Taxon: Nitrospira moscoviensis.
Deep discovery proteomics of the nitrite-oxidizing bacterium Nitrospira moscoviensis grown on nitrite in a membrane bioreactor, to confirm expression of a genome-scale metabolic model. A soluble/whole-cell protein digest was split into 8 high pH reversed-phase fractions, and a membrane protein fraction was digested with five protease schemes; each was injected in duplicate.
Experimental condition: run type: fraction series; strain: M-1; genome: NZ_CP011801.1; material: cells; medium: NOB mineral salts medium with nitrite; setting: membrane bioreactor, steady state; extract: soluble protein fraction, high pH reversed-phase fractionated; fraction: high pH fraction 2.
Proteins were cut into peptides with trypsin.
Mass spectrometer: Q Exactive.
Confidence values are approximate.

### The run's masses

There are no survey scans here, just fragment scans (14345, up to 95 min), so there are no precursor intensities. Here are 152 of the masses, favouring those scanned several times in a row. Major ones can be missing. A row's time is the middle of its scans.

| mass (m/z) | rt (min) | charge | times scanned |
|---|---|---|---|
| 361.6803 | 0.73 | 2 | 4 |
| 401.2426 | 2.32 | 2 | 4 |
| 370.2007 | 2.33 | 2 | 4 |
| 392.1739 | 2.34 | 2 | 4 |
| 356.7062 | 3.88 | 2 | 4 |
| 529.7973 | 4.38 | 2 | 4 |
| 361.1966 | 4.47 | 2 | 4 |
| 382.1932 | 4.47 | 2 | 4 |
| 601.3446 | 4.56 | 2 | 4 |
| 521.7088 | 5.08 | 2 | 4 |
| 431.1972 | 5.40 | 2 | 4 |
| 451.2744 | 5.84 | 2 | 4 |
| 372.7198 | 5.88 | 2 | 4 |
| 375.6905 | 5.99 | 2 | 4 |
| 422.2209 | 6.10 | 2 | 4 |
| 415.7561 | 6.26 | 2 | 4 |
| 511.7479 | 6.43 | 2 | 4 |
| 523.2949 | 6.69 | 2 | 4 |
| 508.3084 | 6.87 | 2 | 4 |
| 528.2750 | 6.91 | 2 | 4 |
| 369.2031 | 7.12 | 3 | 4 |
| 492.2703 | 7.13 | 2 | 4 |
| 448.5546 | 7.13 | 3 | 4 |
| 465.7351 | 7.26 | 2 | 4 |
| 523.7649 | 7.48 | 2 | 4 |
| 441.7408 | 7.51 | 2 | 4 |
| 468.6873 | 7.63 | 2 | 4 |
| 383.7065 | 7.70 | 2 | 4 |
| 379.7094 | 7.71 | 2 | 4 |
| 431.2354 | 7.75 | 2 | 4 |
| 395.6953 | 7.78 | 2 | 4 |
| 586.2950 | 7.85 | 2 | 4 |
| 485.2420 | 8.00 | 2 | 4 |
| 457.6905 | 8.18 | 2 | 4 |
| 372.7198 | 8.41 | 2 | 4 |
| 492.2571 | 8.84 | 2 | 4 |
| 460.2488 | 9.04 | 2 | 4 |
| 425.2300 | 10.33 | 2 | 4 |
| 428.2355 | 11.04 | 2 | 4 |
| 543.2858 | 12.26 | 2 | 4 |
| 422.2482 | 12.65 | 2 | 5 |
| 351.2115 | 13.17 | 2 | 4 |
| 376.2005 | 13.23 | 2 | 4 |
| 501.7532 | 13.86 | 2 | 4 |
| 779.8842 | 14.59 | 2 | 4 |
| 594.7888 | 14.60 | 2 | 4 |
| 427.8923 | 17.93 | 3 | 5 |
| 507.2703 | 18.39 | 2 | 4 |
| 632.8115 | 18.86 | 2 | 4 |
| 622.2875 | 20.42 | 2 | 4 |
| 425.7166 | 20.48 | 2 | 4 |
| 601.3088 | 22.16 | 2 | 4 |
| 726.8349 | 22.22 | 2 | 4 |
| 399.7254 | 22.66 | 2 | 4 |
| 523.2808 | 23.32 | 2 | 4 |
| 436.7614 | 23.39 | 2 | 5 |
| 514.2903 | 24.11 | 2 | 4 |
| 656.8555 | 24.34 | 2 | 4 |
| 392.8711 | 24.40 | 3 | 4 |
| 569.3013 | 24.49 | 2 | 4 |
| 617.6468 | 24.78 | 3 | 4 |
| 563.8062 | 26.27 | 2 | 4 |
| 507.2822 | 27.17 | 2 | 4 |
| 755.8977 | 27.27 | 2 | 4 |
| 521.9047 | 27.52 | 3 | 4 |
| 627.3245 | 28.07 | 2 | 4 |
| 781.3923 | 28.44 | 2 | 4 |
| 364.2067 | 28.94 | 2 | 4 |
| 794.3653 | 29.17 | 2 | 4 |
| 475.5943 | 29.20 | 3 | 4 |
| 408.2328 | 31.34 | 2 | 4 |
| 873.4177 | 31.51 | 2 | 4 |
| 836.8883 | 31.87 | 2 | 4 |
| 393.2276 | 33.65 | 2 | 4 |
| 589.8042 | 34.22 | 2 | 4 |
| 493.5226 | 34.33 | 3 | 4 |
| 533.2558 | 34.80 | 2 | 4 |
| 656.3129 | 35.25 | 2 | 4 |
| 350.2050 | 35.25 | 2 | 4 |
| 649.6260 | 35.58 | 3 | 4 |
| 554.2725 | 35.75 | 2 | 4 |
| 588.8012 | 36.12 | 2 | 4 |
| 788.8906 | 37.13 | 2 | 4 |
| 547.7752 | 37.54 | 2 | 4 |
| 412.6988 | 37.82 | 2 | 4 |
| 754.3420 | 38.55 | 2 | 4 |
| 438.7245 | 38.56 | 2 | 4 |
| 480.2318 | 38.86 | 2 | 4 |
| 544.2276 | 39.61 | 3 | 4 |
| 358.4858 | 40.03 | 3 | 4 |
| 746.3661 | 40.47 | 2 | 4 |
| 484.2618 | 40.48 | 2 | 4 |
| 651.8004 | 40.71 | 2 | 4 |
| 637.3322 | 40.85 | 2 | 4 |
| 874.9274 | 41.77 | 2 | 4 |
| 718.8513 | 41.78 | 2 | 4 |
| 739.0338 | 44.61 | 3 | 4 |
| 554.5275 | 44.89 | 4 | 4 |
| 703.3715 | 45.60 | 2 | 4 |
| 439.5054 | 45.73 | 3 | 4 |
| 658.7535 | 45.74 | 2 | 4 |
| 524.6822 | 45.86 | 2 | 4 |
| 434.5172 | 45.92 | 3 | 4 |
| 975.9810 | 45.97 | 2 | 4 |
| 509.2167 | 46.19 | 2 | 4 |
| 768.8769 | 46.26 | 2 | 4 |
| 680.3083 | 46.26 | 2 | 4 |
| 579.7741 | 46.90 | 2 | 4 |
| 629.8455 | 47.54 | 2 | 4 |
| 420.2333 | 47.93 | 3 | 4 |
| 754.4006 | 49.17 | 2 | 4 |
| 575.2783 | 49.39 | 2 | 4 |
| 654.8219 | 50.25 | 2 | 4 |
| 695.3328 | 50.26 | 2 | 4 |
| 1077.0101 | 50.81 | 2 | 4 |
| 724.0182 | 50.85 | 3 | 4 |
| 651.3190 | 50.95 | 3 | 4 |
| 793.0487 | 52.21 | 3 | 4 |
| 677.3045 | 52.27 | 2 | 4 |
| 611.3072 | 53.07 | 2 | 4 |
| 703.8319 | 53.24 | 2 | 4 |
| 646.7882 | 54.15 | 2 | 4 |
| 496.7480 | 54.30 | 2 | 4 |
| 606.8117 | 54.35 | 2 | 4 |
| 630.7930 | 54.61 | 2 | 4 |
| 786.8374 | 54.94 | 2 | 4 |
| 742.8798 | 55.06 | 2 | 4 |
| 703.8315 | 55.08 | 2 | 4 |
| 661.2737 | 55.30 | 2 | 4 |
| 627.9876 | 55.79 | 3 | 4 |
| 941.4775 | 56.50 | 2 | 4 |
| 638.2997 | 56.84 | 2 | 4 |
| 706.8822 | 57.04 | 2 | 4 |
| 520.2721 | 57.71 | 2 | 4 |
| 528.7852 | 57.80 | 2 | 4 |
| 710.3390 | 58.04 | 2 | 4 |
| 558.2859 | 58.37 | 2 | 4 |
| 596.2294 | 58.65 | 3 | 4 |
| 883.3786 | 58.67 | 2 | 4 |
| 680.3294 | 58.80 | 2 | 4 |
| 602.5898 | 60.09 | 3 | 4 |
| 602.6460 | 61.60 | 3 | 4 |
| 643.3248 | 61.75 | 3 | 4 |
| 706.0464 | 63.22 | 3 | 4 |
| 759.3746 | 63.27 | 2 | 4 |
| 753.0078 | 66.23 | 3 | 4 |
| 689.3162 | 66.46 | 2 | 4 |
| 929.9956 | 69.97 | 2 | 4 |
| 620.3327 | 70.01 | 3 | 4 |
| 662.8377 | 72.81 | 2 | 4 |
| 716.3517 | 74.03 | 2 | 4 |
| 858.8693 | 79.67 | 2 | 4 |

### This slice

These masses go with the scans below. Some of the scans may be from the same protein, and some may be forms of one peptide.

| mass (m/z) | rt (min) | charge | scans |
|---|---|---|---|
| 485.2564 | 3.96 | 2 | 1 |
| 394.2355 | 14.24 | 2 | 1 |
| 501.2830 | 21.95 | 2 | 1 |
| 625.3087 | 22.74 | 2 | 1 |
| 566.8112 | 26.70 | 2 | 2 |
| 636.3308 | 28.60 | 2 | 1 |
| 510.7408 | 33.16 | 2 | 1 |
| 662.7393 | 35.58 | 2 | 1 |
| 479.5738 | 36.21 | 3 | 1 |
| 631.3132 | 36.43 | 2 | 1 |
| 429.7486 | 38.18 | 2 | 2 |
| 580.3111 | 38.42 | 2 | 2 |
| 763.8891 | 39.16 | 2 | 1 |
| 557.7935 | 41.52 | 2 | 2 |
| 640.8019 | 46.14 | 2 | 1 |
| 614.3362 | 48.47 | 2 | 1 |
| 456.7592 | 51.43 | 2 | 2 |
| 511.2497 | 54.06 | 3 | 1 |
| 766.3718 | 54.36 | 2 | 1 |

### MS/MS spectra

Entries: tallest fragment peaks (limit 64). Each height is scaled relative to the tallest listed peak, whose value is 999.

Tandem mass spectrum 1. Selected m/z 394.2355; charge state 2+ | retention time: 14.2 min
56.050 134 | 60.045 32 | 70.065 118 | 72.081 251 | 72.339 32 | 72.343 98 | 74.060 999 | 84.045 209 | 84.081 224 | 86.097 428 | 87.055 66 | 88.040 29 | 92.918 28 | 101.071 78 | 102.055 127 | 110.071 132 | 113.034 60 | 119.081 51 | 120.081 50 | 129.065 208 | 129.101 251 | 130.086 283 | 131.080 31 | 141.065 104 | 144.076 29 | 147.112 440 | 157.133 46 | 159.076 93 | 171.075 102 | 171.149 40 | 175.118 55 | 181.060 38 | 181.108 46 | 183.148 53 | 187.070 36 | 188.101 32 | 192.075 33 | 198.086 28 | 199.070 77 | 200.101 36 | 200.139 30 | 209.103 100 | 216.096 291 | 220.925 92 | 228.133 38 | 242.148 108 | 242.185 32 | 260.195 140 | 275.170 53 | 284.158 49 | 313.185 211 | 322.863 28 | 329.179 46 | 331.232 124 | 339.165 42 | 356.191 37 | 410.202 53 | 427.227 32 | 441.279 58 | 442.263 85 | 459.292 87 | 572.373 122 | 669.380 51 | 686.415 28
Fragment annotation: 147.112 = y1 | 260.195 = y2 | 331.232 = y3 | 459.292 = y4 | 572.373 = y5 | 686.415 = y6 | 216.096 = b2 | 329.179 = b3 | 129.101 = y1-18 | 130.086 = y1-17 | 242.185 = y2-18 | 441.279 = y4-18 | 442.263 = y4-17 | 198.086 = b2-18 | 199.070 = b2-17 | 74.060 = a1 | 188.101 = a2 | 200.101 = int QA | 200.139 = int NL-28 | 228.133 = int NL | 242.148 = int LQ | 313.185 = int LQA | 356.191 = int NLQ | 427.227 = int NLQA | 84.045 = Q-17 immonium | 84.081 = K-17 immonium | 86.097 = L/I immonium | 87.055 = N immonium | 101.071 = Q immonium
Suggested sequence: TNLQAIK
Certainty: confident
From: Pilin (Modular protein) (NITMOv2_3772, A0A0K2GGS0)

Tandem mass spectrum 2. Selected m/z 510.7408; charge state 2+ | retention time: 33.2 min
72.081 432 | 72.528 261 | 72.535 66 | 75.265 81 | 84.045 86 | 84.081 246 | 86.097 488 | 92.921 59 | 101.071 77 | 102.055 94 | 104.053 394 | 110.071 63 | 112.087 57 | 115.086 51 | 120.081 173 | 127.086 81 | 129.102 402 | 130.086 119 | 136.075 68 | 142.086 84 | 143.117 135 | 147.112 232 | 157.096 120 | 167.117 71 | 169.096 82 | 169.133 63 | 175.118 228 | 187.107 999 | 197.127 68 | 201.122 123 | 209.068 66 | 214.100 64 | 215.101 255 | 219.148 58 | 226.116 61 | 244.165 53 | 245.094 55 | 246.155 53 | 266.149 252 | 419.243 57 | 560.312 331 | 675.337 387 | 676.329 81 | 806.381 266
Fragment annotation: 175.118 = y1 | 560.312 = y5 | 675.337 = y6 | 806.381 = y7 | 215.101 = b2 | 187.107 = a2 | 72.081 = V immonium | 84.045 = Q-17 immonium | 86.097 = L/I immonium | 101.071 = Q immonium | 104.053 = M immonium | 112.087 = R-17 immonium
Suggested sequence: DVMDSGQLR
Certainty: confident
From: Serine protease Do (degP, A0A0K2G813)

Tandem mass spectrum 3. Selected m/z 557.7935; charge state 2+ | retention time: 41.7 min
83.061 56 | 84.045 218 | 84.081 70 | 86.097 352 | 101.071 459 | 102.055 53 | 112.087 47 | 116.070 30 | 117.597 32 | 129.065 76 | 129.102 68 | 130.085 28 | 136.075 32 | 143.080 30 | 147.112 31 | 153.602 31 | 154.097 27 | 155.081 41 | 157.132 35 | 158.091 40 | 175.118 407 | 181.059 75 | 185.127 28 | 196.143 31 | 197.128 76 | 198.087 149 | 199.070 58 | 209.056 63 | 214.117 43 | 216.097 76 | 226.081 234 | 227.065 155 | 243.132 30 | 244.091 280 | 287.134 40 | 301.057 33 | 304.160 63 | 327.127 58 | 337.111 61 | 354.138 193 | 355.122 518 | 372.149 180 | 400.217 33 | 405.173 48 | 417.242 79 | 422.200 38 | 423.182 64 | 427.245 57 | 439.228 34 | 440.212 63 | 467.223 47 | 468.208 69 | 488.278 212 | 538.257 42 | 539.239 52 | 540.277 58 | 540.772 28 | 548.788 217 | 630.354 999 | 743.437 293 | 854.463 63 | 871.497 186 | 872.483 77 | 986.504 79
Fragment annotation: 175.118 = y1 | 304.160 = y2 | 417.242 = y3 | 488.278 = y4 | 630.354 = y6 | 743.437 = y7 | 871.497 = y8 | 244.091 = b2 | 372.149 = b3 | 158.091 = y1-17 | 287.134 = y2-17 | 400.217 = y3-17 | 854.463 = y8-17 | 427.245 = y8-18^2 | 226.081 = b2-18 | 227.065 = b2-17 | 354.138 = b3-18 | 355.122 = b3-17 | 467.223 = b4-18 | 468.208 = b4-17 | 538.257 = b5-18 | 539.239 = b5-17 | 101.071 = a1 | 216.097 = a2 | 548.788 = parent-18^2 | 143.080 = int AA | 157.132 = int IA-28 | 185.127 = int IA | 214.117 = int AAA | 243.132 = int LE | 84.045 = E-18 immonium | 86.097 = L/I immonium | 102.055 = E immonium | 112.087 = R-17 immonium
Suggested sequence: QDQIAAALER
Certainty: confident
From: Putative Helicase (C-terminal) (NITMOv2_2415, A0A0K2GCZ6)

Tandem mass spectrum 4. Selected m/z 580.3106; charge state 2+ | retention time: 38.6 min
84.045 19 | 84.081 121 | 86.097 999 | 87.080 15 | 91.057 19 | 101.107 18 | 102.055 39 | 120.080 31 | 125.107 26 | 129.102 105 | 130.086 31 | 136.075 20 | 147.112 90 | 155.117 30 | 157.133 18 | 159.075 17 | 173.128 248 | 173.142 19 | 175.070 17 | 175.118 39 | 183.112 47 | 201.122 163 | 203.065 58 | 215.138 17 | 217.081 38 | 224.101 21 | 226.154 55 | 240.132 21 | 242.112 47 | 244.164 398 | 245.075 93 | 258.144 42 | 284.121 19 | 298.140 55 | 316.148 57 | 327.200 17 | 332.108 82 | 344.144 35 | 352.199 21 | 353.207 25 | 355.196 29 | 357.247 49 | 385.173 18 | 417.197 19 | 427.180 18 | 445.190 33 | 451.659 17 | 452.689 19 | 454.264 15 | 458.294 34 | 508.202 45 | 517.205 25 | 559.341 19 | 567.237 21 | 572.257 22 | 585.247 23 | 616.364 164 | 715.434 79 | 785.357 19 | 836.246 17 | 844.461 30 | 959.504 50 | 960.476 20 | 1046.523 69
Fragment annotation: 147.112 = y1 | 244.164 = y2 | 357.247 = y3 | 458.294 = y4 | 559.341 = y5 | 616.364 = y6 | 715.434 = y7 | 959.504 = y9 | 1046.523 = y10 | 201.122 = b2 | 316.148 = b3 | 445.190 = b4 | 129.102 = y1-18 | 130.086 = y1-17 | 226.154 = y2-18 | 183.112 = b2-18 | 298.140 = b3-18 | 427.180 = b4-18 | 785.357 = b8-18 | 173.128 = a2 | 417.197 = a4 | 159.075 = int GT | 175.070 = int SD-28 | 203.065 = int SD | 215.138 = int TL | 217.081 = int DE-28 | 240.132 = int VGT-18 | 245.075 = int DE | 258.144 = int VGT | 332.108 = int SDE | 344.144 = int DEV | 84.045 = E-18 immonium | 84.081 = K-17 immonium | 86.097 = L/I immonium | 101.107 = K immonium | 102.055 = E immonium
Suggested sequence: LSDEVGTTLPK
Certainty: confident
From: Ribonuclease (rnhC, A0A0K2G8L7)

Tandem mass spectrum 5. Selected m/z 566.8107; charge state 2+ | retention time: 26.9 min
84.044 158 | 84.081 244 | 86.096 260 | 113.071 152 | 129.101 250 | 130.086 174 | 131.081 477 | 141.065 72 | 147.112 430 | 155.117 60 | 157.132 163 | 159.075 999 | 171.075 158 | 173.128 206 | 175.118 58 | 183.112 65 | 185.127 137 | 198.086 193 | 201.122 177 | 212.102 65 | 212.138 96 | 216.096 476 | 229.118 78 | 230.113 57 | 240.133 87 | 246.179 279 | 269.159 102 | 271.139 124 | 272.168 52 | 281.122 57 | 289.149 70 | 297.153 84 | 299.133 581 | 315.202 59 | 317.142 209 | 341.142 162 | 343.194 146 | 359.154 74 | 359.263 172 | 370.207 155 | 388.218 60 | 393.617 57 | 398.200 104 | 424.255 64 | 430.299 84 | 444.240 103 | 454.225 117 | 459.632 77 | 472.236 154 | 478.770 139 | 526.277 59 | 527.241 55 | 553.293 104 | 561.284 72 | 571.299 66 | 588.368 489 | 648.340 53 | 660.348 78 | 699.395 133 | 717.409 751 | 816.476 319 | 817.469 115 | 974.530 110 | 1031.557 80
Fragment annotation: 147.112 = y1 | 246.179 = y2 | 359.263 = y3 | 430.299 = y4 | 588.368 = y6 | 717.409 = y7 | 816.476 = y8 | 1031.557 = y11 | 159.075 = b2 | 216.096 = b3 | 317.142 = b4 | 129.101 = y1-18 | 130.086 = y1-17 | 699.395 = y7-18 | 478.770 = y10-18^2 | 141.065 = b2-18 | 198.086 = b3-18 | 299.133 = b4-18 | 398.200 = b5-18 | 527.241 = b6-18 | 131.081 = a2 | 289.149 = a4 | 157.132 = int AL-28 | 173.128 = int TV-28 | 183.112 = int TV-18 | 185.127 = int AL | 201.122 = int TV | 212.102 = int GTA-18 | 229.118 = int VE | 230.113 = int GTA | 343.194 = int GTAL | 359.154 = int EGTA | 84.044 = E-18 immonium | 84.081 = K-17 immonium | 86.096 = L/I immonium
Suggested sequence: TGGTVEGTALVK
Certainty: confident
From: Cytochrome c-552/4 domain-containing protein (NITMOv2_3615, A0A0K2GHB7)

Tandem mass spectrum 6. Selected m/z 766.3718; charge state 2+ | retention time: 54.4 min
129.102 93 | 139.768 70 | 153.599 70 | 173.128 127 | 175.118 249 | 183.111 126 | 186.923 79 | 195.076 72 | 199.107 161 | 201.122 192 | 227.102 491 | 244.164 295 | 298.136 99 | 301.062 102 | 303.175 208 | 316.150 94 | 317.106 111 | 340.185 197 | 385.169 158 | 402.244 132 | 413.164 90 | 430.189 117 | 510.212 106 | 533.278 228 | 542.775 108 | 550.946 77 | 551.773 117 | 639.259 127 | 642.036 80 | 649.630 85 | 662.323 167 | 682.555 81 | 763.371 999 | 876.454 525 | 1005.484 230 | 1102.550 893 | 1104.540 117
Fragment annotation: 175.118 = y1 | 303.175 = y2 | 402.244 = y3 | 533.278 = y4 | 662.323 = y5 | 763.371 = y6 | 876.454 = y7 | 1005.484 = y8 | 1102.550 = y9 | 551.773 = y9^2 | 201.122 = b2 | 316.150 = b3 | 430.189 = b4 | 542.775 = y9-18^2 | 183.111 = b2-18 | 298.136 = b3-18 | 413.164 = b4-17 | 510.212 = b5-17 | 639.259 = b6-17 | 173.128 = a2 | 199.107 = int PE-28 | 227.102 = int PE | 317.106 = int SDN | 340.185 = int PEI
Suggested sequence: LSDNPEITEMVQR
Certainty: confident
From: Putative Peptidase M48, Ste24p (NITMOv2_3322, A0A0K2GFH7)

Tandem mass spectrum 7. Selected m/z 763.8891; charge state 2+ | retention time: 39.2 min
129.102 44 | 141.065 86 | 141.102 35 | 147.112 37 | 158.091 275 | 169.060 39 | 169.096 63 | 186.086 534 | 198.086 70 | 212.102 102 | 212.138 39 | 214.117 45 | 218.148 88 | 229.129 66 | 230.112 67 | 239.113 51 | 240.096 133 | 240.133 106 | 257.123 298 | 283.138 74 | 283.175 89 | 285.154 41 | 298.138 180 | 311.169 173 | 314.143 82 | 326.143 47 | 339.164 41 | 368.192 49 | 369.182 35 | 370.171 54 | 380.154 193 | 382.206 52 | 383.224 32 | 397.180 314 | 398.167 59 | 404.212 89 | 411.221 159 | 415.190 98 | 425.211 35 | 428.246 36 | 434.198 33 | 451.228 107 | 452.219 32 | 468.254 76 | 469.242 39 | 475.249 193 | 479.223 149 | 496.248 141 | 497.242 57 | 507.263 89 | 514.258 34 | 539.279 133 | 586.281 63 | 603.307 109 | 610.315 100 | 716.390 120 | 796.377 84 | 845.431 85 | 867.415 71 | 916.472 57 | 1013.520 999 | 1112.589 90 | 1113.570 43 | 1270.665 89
Fragment annotation: 147.112 = y1 | 218.148 = y2 | 404.212 = y4 | 475.249 = y5 | 603.307 = y6 | 716.390 = y7 | 845.431 = y8 | 916.472 = y9 | 1013.520 = y10 | 507.263 = y10^2 | 1112.589 = y11 | 1270.665 = y13 | 186.086 = b2 | 257.123 = b3 | 314.143 = b4 | 415.190 = b5 | 514.258 = b6 | 129.102 = y1-18 | 586.281 = y6-17 | 169.060 = b2-17 | 239.113 = b3-18 | 240.096 = b3-17 | 397.180 = b5-18 | 398.167 = b5-17 | 496.248 = b6-18 | 158.091 = a2 | 229.129 = a3 | 141.102 = int PA-28 | 169.096 = int PA | 212.102 = int AGT-18 | 230.112 = int AGT | 298.138 = int PAE | 411.221 = int PAEL | 539.279 = int PAELQ | 610.315 = int PAELQA
Suggested sequence: NAAGTVPAELQAGEAK
Certainty: confident
From: Putative Cytochrome c (NITMOv2_1146, A0A0K2GAE6)

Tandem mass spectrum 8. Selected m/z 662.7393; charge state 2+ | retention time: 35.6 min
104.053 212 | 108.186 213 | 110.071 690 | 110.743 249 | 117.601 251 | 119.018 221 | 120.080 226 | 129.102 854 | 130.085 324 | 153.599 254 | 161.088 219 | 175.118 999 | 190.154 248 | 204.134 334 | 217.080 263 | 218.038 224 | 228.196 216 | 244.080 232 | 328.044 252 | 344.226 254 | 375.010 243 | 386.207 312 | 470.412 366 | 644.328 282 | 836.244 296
Fragment annotation: none
Suggested sequence: unknown

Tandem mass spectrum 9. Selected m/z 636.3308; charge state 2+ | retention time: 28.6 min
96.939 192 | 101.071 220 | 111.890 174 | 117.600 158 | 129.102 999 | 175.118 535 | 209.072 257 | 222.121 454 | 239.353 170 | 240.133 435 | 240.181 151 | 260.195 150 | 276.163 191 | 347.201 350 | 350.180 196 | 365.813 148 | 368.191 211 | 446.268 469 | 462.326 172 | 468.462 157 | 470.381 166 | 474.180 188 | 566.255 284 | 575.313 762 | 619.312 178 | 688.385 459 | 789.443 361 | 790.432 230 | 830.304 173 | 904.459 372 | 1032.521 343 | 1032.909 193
Fragment annotation: 175.118 = y1 | 276.163 = y2 | 347.201 = y3 | 446.268 = y4 | 575.313 = y5 | 688.385 = y6 | 789.443 = y7 | 904.459 = y8 | 1032.521 = y9 | 240.133 = b2 | 368.191 = b3 | 222.121 = b2-18 | 350.180 = b3-18 | 566.255 = b5-18 | 101.071 = Q immonium
Suggested sequence: (-17.03)-QKQDTIEVATR
Certainty: confident
From: Alternative thymidylate synthase-like protein (NITMOv2_4862, A0A0K2GJU8)

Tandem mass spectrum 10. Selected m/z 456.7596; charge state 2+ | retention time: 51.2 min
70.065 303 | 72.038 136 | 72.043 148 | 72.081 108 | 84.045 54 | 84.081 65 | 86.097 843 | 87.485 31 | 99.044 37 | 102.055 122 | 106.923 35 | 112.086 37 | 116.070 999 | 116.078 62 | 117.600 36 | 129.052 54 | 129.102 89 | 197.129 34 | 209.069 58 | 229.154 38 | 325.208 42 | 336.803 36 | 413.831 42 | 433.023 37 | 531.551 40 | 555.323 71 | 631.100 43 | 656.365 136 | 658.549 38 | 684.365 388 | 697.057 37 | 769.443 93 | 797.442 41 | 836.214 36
Fragment annotation: 116.070 = y1 | 229.154 = y2 | 555.323 = b5 | 684.365 = b6 | 797.442 = b7 | 656.365 = a6 | 70.065 = P immonium | 72.081 = V immonium | 84.045 = E-18 immonium | 86.097 = L/I immonium | 102.055 = E immonium | 112.086 = R-17 immonium
Suggested sequence: RGVLEELP
Certainty: fairly confident
From: Putative Helicase (C-terminal) (NITMOv2_2415, A0A0K2GCZ6)

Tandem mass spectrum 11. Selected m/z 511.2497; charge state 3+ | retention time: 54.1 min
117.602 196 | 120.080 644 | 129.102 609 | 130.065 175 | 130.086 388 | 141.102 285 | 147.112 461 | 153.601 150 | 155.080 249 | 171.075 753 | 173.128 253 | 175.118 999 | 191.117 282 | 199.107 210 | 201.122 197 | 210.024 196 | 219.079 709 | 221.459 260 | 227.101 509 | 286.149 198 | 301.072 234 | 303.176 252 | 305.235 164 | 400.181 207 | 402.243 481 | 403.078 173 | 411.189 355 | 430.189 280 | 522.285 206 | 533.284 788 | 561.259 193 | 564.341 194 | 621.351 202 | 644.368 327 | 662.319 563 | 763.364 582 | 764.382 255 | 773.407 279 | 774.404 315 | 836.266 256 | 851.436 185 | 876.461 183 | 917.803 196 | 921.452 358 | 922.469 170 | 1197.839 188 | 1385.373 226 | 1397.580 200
Same neutral mass as scan 6, in a different charge state and at about the same time. Shared peaks include scan 6's b4, y1, y2, y3, y4, y5, y6 and y7.
Fragment annotation: 175.118 = y1 | 303.176 = y2 | 402.243 = y3 | 533.284 = y4 | 662.319 = y5 | 763.364 = y6 | 876.461 = y7 | 201.122 = b2 | 430.189 = b4 | 286.149 = y2-17 | 173.128 = a2
Suggested sequence: LSDNPEITEMVQR
Certainty: confident
From: Putative Peptidase M48, Ste24p (NITMOv2_3322, A0A0K2GFH7)

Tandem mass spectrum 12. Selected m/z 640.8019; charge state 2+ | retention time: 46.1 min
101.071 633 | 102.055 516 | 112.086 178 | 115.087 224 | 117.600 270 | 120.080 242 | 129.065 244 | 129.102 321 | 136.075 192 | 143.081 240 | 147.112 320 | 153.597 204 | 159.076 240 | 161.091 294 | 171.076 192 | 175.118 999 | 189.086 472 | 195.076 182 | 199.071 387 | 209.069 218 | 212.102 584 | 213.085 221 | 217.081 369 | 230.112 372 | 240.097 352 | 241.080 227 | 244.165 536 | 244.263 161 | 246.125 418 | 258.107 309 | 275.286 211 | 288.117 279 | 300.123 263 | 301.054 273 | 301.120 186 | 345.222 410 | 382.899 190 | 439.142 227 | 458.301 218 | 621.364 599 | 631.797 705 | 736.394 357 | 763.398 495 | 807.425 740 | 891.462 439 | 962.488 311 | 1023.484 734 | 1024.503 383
Fragment annotation: 175.118 = y1 | 345.222 = y3 | 458.301 = y4 | 621.364 = y5 | 736.394 = y6 | 807.425 = y7 | 1023.484 = y9 | 258.107 = b2 | 240.097 = b2-18 | 241.080 = b2-17 | 101.071 = a1 | 230.112 = a2 | 631.797 = parent-18^2 | 288.117 = int SEA | 102.055 = E immonium | 112.086 = R-17 immonium | 136.075 = Y immonium
Suggested sequence: QESEADYIGLR
Certainty: fairly confident
From: Putative Peptidase M48, Ste24p (NITMOv2_3322, A0A0K2GFH7)

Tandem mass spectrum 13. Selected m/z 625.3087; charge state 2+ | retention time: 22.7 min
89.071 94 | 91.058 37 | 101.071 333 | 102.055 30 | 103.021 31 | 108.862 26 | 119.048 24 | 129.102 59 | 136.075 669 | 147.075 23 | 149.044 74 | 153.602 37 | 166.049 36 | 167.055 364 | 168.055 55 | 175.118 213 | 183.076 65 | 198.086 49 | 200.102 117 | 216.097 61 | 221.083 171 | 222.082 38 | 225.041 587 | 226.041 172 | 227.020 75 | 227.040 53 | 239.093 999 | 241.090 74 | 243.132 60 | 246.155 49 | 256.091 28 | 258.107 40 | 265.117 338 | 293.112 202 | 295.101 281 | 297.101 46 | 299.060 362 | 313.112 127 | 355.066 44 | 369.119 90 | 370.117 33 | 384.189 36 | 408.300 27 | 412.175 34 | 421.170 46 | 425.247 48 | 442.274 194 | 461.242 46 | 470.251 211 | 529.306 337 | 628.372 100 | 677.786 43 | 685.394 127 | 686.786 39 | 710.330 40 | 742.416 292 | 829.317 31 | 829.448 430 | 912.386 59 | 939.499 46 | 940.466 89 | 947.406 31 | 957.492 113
Fragment annotation: 175.118 = y1 | 246.155 = y2 | 442.274 = y4 | 529.306 = y5 | 628.372 = y6 | 685.394 = y7 | 742.416 = y8 | 829.448 = y9 | 293.112 = b2 | 421.170 = b3 | 425.247 = y4-17 | 939.499 = y10-18 | 470.251 = y10-18^2 | 265.117 = a2 | 198.086 = int QS-18 | 216.097 = int QS | 258.107 = int EQ | 101.071 = Q immonium | 102.055 = E immonium | 136.075 = Y immonium
Suggested sequence: YEQSGGVSPVAR
Certainty: confident
From: Putative Peptidase M22 (NITMOv2_1467, A0A0K2GAI9)

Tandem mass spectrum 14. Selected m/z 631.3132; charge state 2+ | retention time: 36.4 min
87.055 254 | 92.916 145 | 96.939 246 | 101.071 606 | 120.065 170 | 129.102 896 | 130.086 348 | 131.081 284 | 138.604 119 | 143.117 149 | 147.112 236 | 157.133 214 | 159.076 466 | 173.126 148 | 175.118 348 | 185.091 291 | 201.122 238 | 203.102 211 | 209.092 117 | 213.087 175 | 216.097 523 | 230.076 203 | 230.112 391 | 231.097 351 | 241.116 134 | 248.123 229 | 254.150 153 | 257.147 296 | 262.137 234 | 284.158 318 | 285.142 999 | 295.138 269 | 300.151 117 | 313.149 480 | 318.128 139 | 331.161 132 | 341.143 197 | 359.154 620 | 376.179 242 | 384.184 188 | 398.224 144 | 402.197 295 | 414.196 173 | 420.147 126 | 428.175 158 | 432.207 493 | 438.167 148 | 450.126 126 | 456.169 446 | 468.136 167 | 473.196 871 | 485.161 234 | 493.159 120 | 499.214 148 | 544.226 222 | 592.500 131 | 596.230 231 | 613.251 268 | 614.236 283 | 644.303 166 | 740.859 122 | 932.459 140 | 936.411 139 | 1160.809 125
Fragment annotation: 120.065 = y1 | 248.123 = y2 | 432.207 = y4 | 203.102 = b2 | 331.161 = b3 | 402.197 = b4 | 230.112 = y2-18 | 231.097 = y2-17 | 318.128 = y3-17 | 414.196 = y4-18 | 544.226 = y5-17 | 185.091 = b2-18 | 313.149 = b3-18 | 384.184 = b4-18 | 101.071 = Q immonium
Suggested sequence: TTQAVLSEPSQT
Certainty: confident
From: Ribonuclease (rnhC, A0A0K2G8L7)

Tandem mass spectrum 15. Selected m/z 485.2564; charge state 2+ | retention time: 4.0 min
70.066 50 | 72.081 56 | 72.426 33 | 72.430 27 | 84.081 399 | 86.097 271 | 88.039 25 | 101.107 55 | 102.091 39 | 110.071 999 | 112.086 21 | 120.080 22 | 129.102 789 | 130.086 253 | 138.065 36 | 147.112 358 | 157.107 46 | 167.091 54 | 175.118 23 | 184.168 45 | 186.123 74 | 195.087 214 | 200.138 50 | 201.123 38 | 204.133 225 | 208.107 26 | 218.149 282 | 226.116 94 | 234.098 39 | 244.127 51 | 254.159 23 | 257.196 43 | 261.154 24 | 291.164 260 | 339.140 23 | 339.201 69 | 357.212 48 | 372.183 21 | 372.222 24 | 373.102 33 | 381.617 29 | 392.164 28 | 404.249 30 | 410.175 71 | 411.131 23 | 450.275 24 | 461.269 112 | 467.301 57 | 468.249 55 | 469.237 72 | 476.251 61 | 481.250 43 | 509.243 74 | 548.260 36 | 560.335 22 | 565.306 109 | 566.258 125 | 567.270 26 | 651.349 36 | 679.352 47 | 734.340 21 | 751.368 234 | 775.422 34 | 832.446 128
Fragment annotation: 147.112 = y1 | 204.133 = y2 | 291.164 = y3 | 404.249 = y4 | 461.269 = y5 | 560.335 = y6 | 775.422 = y9 | 832.446 = y10 | 195.087 = b2 | 339.140 = b4 | 410.175 = b5 | 509.243 = b6 | 679.352 = b8 | 129.102 = y1-18 | 130.086 = y1-17 | 186.123 = y2-18 | 234.098 = b3-18 | 392.164 = b5-18 | 548.260 = b7-18 | 167.091 = a2 | 481.250 = a6 | 651.349 = a8 | 476.251 = parent-18^2 | 201.123 = int LS | 357.212 = int VGLS | 72.081 = V immonium | 84.081 = K-17 immonium | 86.097 = L/I immonium | 101.107 = K immonium | 110.071 = H immonium
Suggested sequence: HGGSAVGLSGK
Certainty: confident
From: Acetylglutamate kinase (argB, A0A0K2G6U8)

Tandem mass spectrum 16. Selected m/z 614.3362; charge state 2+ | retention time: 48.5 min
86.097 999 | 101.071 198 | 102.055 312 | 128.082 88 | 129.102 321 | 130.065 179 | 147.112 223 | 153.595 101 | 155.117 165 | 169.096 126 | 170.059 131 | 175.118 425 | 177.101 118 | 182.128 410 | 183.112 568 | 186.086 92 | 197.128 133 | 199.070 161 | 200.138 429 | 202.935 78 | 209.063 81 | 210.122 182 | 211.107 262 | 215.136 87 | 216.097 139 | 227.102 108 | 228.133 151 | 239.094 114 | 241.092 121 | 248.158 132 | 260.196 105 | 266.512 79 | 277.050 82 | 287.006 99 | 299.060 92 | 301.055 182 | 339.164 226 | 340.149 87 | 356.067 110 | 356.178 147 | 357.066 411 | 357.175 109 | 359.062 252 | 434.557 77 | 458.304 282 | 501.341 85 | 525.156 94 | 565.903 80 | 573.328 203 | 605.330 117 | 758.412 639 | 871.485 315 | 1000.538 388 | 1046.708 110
Fragment annotation: 175.118 = y1 | 458.304 = y4 | 573.328 = y5 | 758.412 = y7 | 871.485 = y8 | 1000.538 = y9 | 228.133 = b2 | 357.175 = b3 | 210.122 = b2-18 | 211.107 = b2-17 | 339.164 = b3-18 | 340.149 = b3-17 | 101.071 = a1 | 200.138 = a2 | 605.330 = parent-18^2 | 186.086 = int GQ | 86.097 = L/I immonium | 102.055 = E immonium
Suggested sequence: QVEIGQDVLAR
Certainty: confident
From: Exodeoxyribonuclease 7 large subunit (xseA, A0A0K2GHV3)

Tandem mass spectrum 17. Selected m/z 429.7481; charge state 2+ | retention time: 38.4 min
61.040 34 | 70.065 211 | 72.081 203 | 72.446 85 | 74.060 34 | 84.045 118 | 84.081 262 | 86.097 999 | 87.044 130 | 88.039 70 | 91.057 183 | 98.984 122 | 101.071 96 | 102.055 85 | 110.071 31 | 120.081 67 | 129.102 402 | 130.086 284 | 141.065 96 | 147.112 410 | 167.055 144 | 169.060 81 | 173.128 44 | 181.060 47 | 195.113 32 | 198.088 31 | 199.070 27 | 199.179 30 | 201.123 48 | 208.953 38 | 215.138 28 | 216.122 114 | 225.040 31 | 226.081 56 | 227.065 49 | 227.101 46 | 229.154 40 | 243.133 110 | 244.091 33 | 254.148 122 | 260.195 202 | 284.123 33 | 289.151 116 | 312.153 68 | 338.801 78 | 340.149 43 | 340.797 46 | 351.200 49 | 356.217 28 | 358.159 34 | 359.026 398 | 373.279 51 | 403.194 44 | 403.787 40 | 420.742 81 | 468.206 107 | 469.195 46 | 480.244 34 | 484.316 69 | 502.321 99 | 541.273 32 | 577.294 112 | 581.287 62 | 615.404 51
Fragment annotation: 147.112 = y1 | 260.195 = y2 | 373.279 = y3 | 502.321 = y4 | 615.404 = y5 | 244.091 = b2 | 129.102 = y1-18 | 130.086 = y1-17 | 484.316 = y4-18 | 226.081 = b2-18 | 227.065 = b2-17 | 340.149 = b3-17 | 468.206 = b4-18 | 469.195 = b4-17 | 581.287 = b5-18 | 101.071 = a1 | 420.742 = parent-18^2 | 356.217 = int IEL | 358.159 = int DIE | 84.045 = E-18 immonium | 84.081 = K-17 immonium | 86.097 = L/I immonium | 88.039 = D immonium | 102.055 = E immonium
Suggested sequence: QDIELLK
Certainty: confident
From: Alternative thymidylate synthase-like protein (NITMOv2_4862, A0A0K2GJU8)

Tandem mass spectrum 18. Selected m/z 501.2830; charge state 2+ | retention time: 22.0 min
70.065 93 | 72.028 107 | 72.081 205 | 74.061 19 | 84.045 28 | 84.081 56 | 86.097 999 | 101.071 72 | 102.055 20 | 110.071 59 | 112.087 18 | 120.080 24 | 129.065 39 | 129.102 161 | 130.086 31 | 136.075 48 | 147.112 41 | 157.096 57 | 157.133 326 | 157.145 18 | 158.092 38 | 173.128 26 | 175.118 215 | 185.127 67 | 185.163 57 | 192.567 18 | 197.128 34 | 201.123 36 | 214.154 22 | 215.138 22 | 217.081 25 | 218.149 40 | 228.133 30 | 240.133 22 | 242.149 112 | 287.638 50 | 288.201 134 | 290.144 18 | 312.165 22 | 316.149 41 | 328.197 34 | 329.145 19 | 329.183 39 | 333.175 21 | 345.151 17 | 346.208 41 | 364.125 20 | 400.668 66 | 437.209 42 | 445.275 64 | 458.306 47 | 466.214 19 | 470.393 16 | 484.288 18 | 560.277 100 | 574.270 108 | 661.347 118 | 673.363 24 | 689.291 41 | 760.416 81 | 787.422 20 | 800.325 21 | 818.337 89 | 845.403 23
Fragment annotation: 147.112 = y1 | 218.149 = y2 | 346.208 = y3 | 445.275 = y4 | 661.347 = y6 | 760.416 = y7 | 129.065 = b2 | 242.149 = b3 | 129.102 = y1-18 | 130.086 = y1-17 | 201.123 = y2-17 | 328.197 = y3-18 | 329.183 = y3-17 | 101.071 = a2 | 214.154 = a3 | 157.133 = int AI-28 | 185.127 = int AI | 217.081 = int TD | 228.133 = int VQ | 316.149 = int VTD | 72.081 = V immonium | 74.061 = T immonium | 84.045 = Q-17 immonium | 84.081 = K-17 immonium | 86.097 = L/I immonium
Suggested sequence: GAIVTDVQAK
Certainty: confident
From: Serine protease Do (degP, A0A0K2G813)

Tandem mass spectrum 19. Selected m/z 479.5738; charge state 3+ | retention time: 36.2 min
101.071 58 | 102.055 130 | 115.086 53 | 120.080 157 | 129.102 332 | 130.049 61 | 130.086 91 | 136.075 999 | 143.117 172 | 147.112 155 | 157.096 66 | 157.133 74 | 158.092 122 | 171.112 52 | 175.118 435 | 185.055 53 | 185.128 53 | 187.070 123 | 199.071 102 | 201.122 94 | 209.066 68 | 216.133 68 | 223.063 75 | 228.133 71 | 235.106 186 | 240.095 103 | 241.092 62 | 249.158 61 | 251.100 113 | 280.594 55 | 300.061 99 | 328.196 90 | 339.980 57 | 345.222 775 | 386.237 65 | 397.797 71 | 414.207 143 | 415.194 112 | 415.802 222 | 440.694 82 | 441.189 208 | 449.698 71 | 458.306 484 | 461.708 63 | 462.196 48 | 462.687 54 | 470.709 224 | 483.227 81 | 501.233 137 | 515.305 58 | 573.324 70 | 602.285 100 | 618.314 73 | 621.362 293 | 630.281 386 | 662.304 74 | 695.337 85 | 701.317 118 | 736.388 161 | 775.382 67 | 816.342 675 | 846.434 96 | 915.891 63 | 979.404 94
Compared with scan 12, this peptide measures about 156.11 Da heavier. The peaks in common include scan 12's y1, y3, y4, y5 and y6. Shifted by that mass: scan 12's b2 to 414.207 (b3 here).
Fragment annotation: 175.118 = y1 | 345.222 = y3 | 458.306 = y4 | 621.362 = y5 | 736.388 = y6 | 414.207 = b3 | 501.233 = b4 | 630.281 = b5 | 701.317 = b6 | 816.342 = b7 | 979.404 = b8 | 158.092 = y1-17 | 328.196 = y3-17 | 483.227 = b4-18 | 602.285 = a5 | 143.117 = int IG-28 | 171.112 = int IG | 187.070 = int AD | 101.071 = Q immonium | 102.055 = E immonium | 136.075 = Y immonium
Suggested sequence: RQESEADYIGLR
Certainty: confident
From: Putative Peptidase M48, Ste24p (NITMOv2_3322, A0A0K2GFH7)

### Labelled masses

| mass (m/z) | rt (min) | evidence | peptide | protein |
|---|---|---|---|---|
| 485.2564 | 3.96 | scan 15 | HGGSAVGLSGK | argB |
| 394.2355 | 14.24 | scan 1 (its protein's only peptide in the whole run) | TNLQAIK | Pilin (Modular protein) (A0A0K2GGS0) (rests on one peptide) |
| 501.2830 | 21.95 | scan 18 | GAIVTDVQAK | degP |
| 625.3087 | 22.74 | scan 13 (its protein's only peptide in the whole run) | YEQSGGVSPVAR | Putative Peptidase M22 (A0A0K2GAI9) (rests on one peptide) |
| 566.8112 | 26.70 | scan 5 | TGGTVEGTALVK | Cytochrome c-552/4 domain-containing protein (A0A0K2GHB7) |
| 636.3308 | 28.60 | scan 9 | (-17.03)-QKQDTIEVATR | Alternative thymidylate synthase-like protein (A0A0K2GJU8) |
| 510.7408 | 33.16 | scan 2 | DVMDSGQLR | degP |
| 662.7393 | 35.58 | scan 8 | no label | - |
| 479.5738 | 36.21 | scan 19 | RQESEADYIGLR | Putative Peptidase M48, Ste24p (A0A0K2GFH7) |
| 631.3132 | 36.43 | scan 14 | TTQAVLSEPSQT | rnhC |
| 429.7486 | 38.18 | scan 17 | QDIELLK | Alternative thymidylate synthase-like protein (A0A0K2GJU8) |
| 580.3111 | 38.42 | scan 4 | LSDEVGTTLPK | rnhC |
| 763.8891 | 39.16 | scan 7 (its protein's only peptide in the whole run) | NAAGTVPAELQAGEAK | Putative Cytochrome c (A0A0K2GAE6) (rests on one peptide) |
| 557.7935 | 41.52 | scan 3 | QDQIAAALER | Putative Helicase (C-terminal) (A0A0K2GCZ6) |
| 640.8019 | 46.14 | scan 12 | QESEADYIGLR | Putative Peptidase M48, Ste24p (A0A0K2GFH7) |
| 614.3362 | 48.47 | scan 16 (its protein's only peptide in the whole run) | QVEIGQDVLAR | xseA (rests on one peptide) |
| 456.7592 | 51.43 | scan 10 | RGVLEELP | Putative Helicase (C-terminal) (A0A0K2GCZ6) |
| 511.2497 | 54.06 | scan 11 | LSDNPEITEMVQR | Putative Peptidase M48, Ste24p (A0A0K2GFH7) |
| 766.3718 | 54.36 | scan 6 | LSDNPEITEMVQR | Putative Peptidase M48, Ste24p (A0A0K2GFH7) |

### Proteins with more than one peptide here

- Scans 2 and 18: 2 peptides of Serine protease Do (degP, A0A0K2G813). These scans cover residues 288-297 and 318-326 of its 469 residues.
- Scans 3 and 10: 2 peptides of Putative Helicase (C-terminal) (NITMOv2_2415, A0A0K2GCZ6). These scans cover residues 51-60 and 612-619 of its 619 residues.
- Scans 4 and 14: 2 peptides of Ribonuclease (rnhC, A0A0K2G8L7). These scans cover residues 164-174 and 206-217 of its 217 residues.
- Scans 6, 11, 12 and 19: 3 peptides of Putative Peptidase M48, Ste24p (NITMOv2_3322, A0A0K2GFH7). These scans cover residues 84-96 and 214-225 of its 316 residues.
- Scans 9 and 17: 2 peptides of Alternative thymidylate synthase-like protein (NITMOv2_4862, A0A0K2GJU8). These scans cover residues 325-335 and 410-416 of its 495 residues.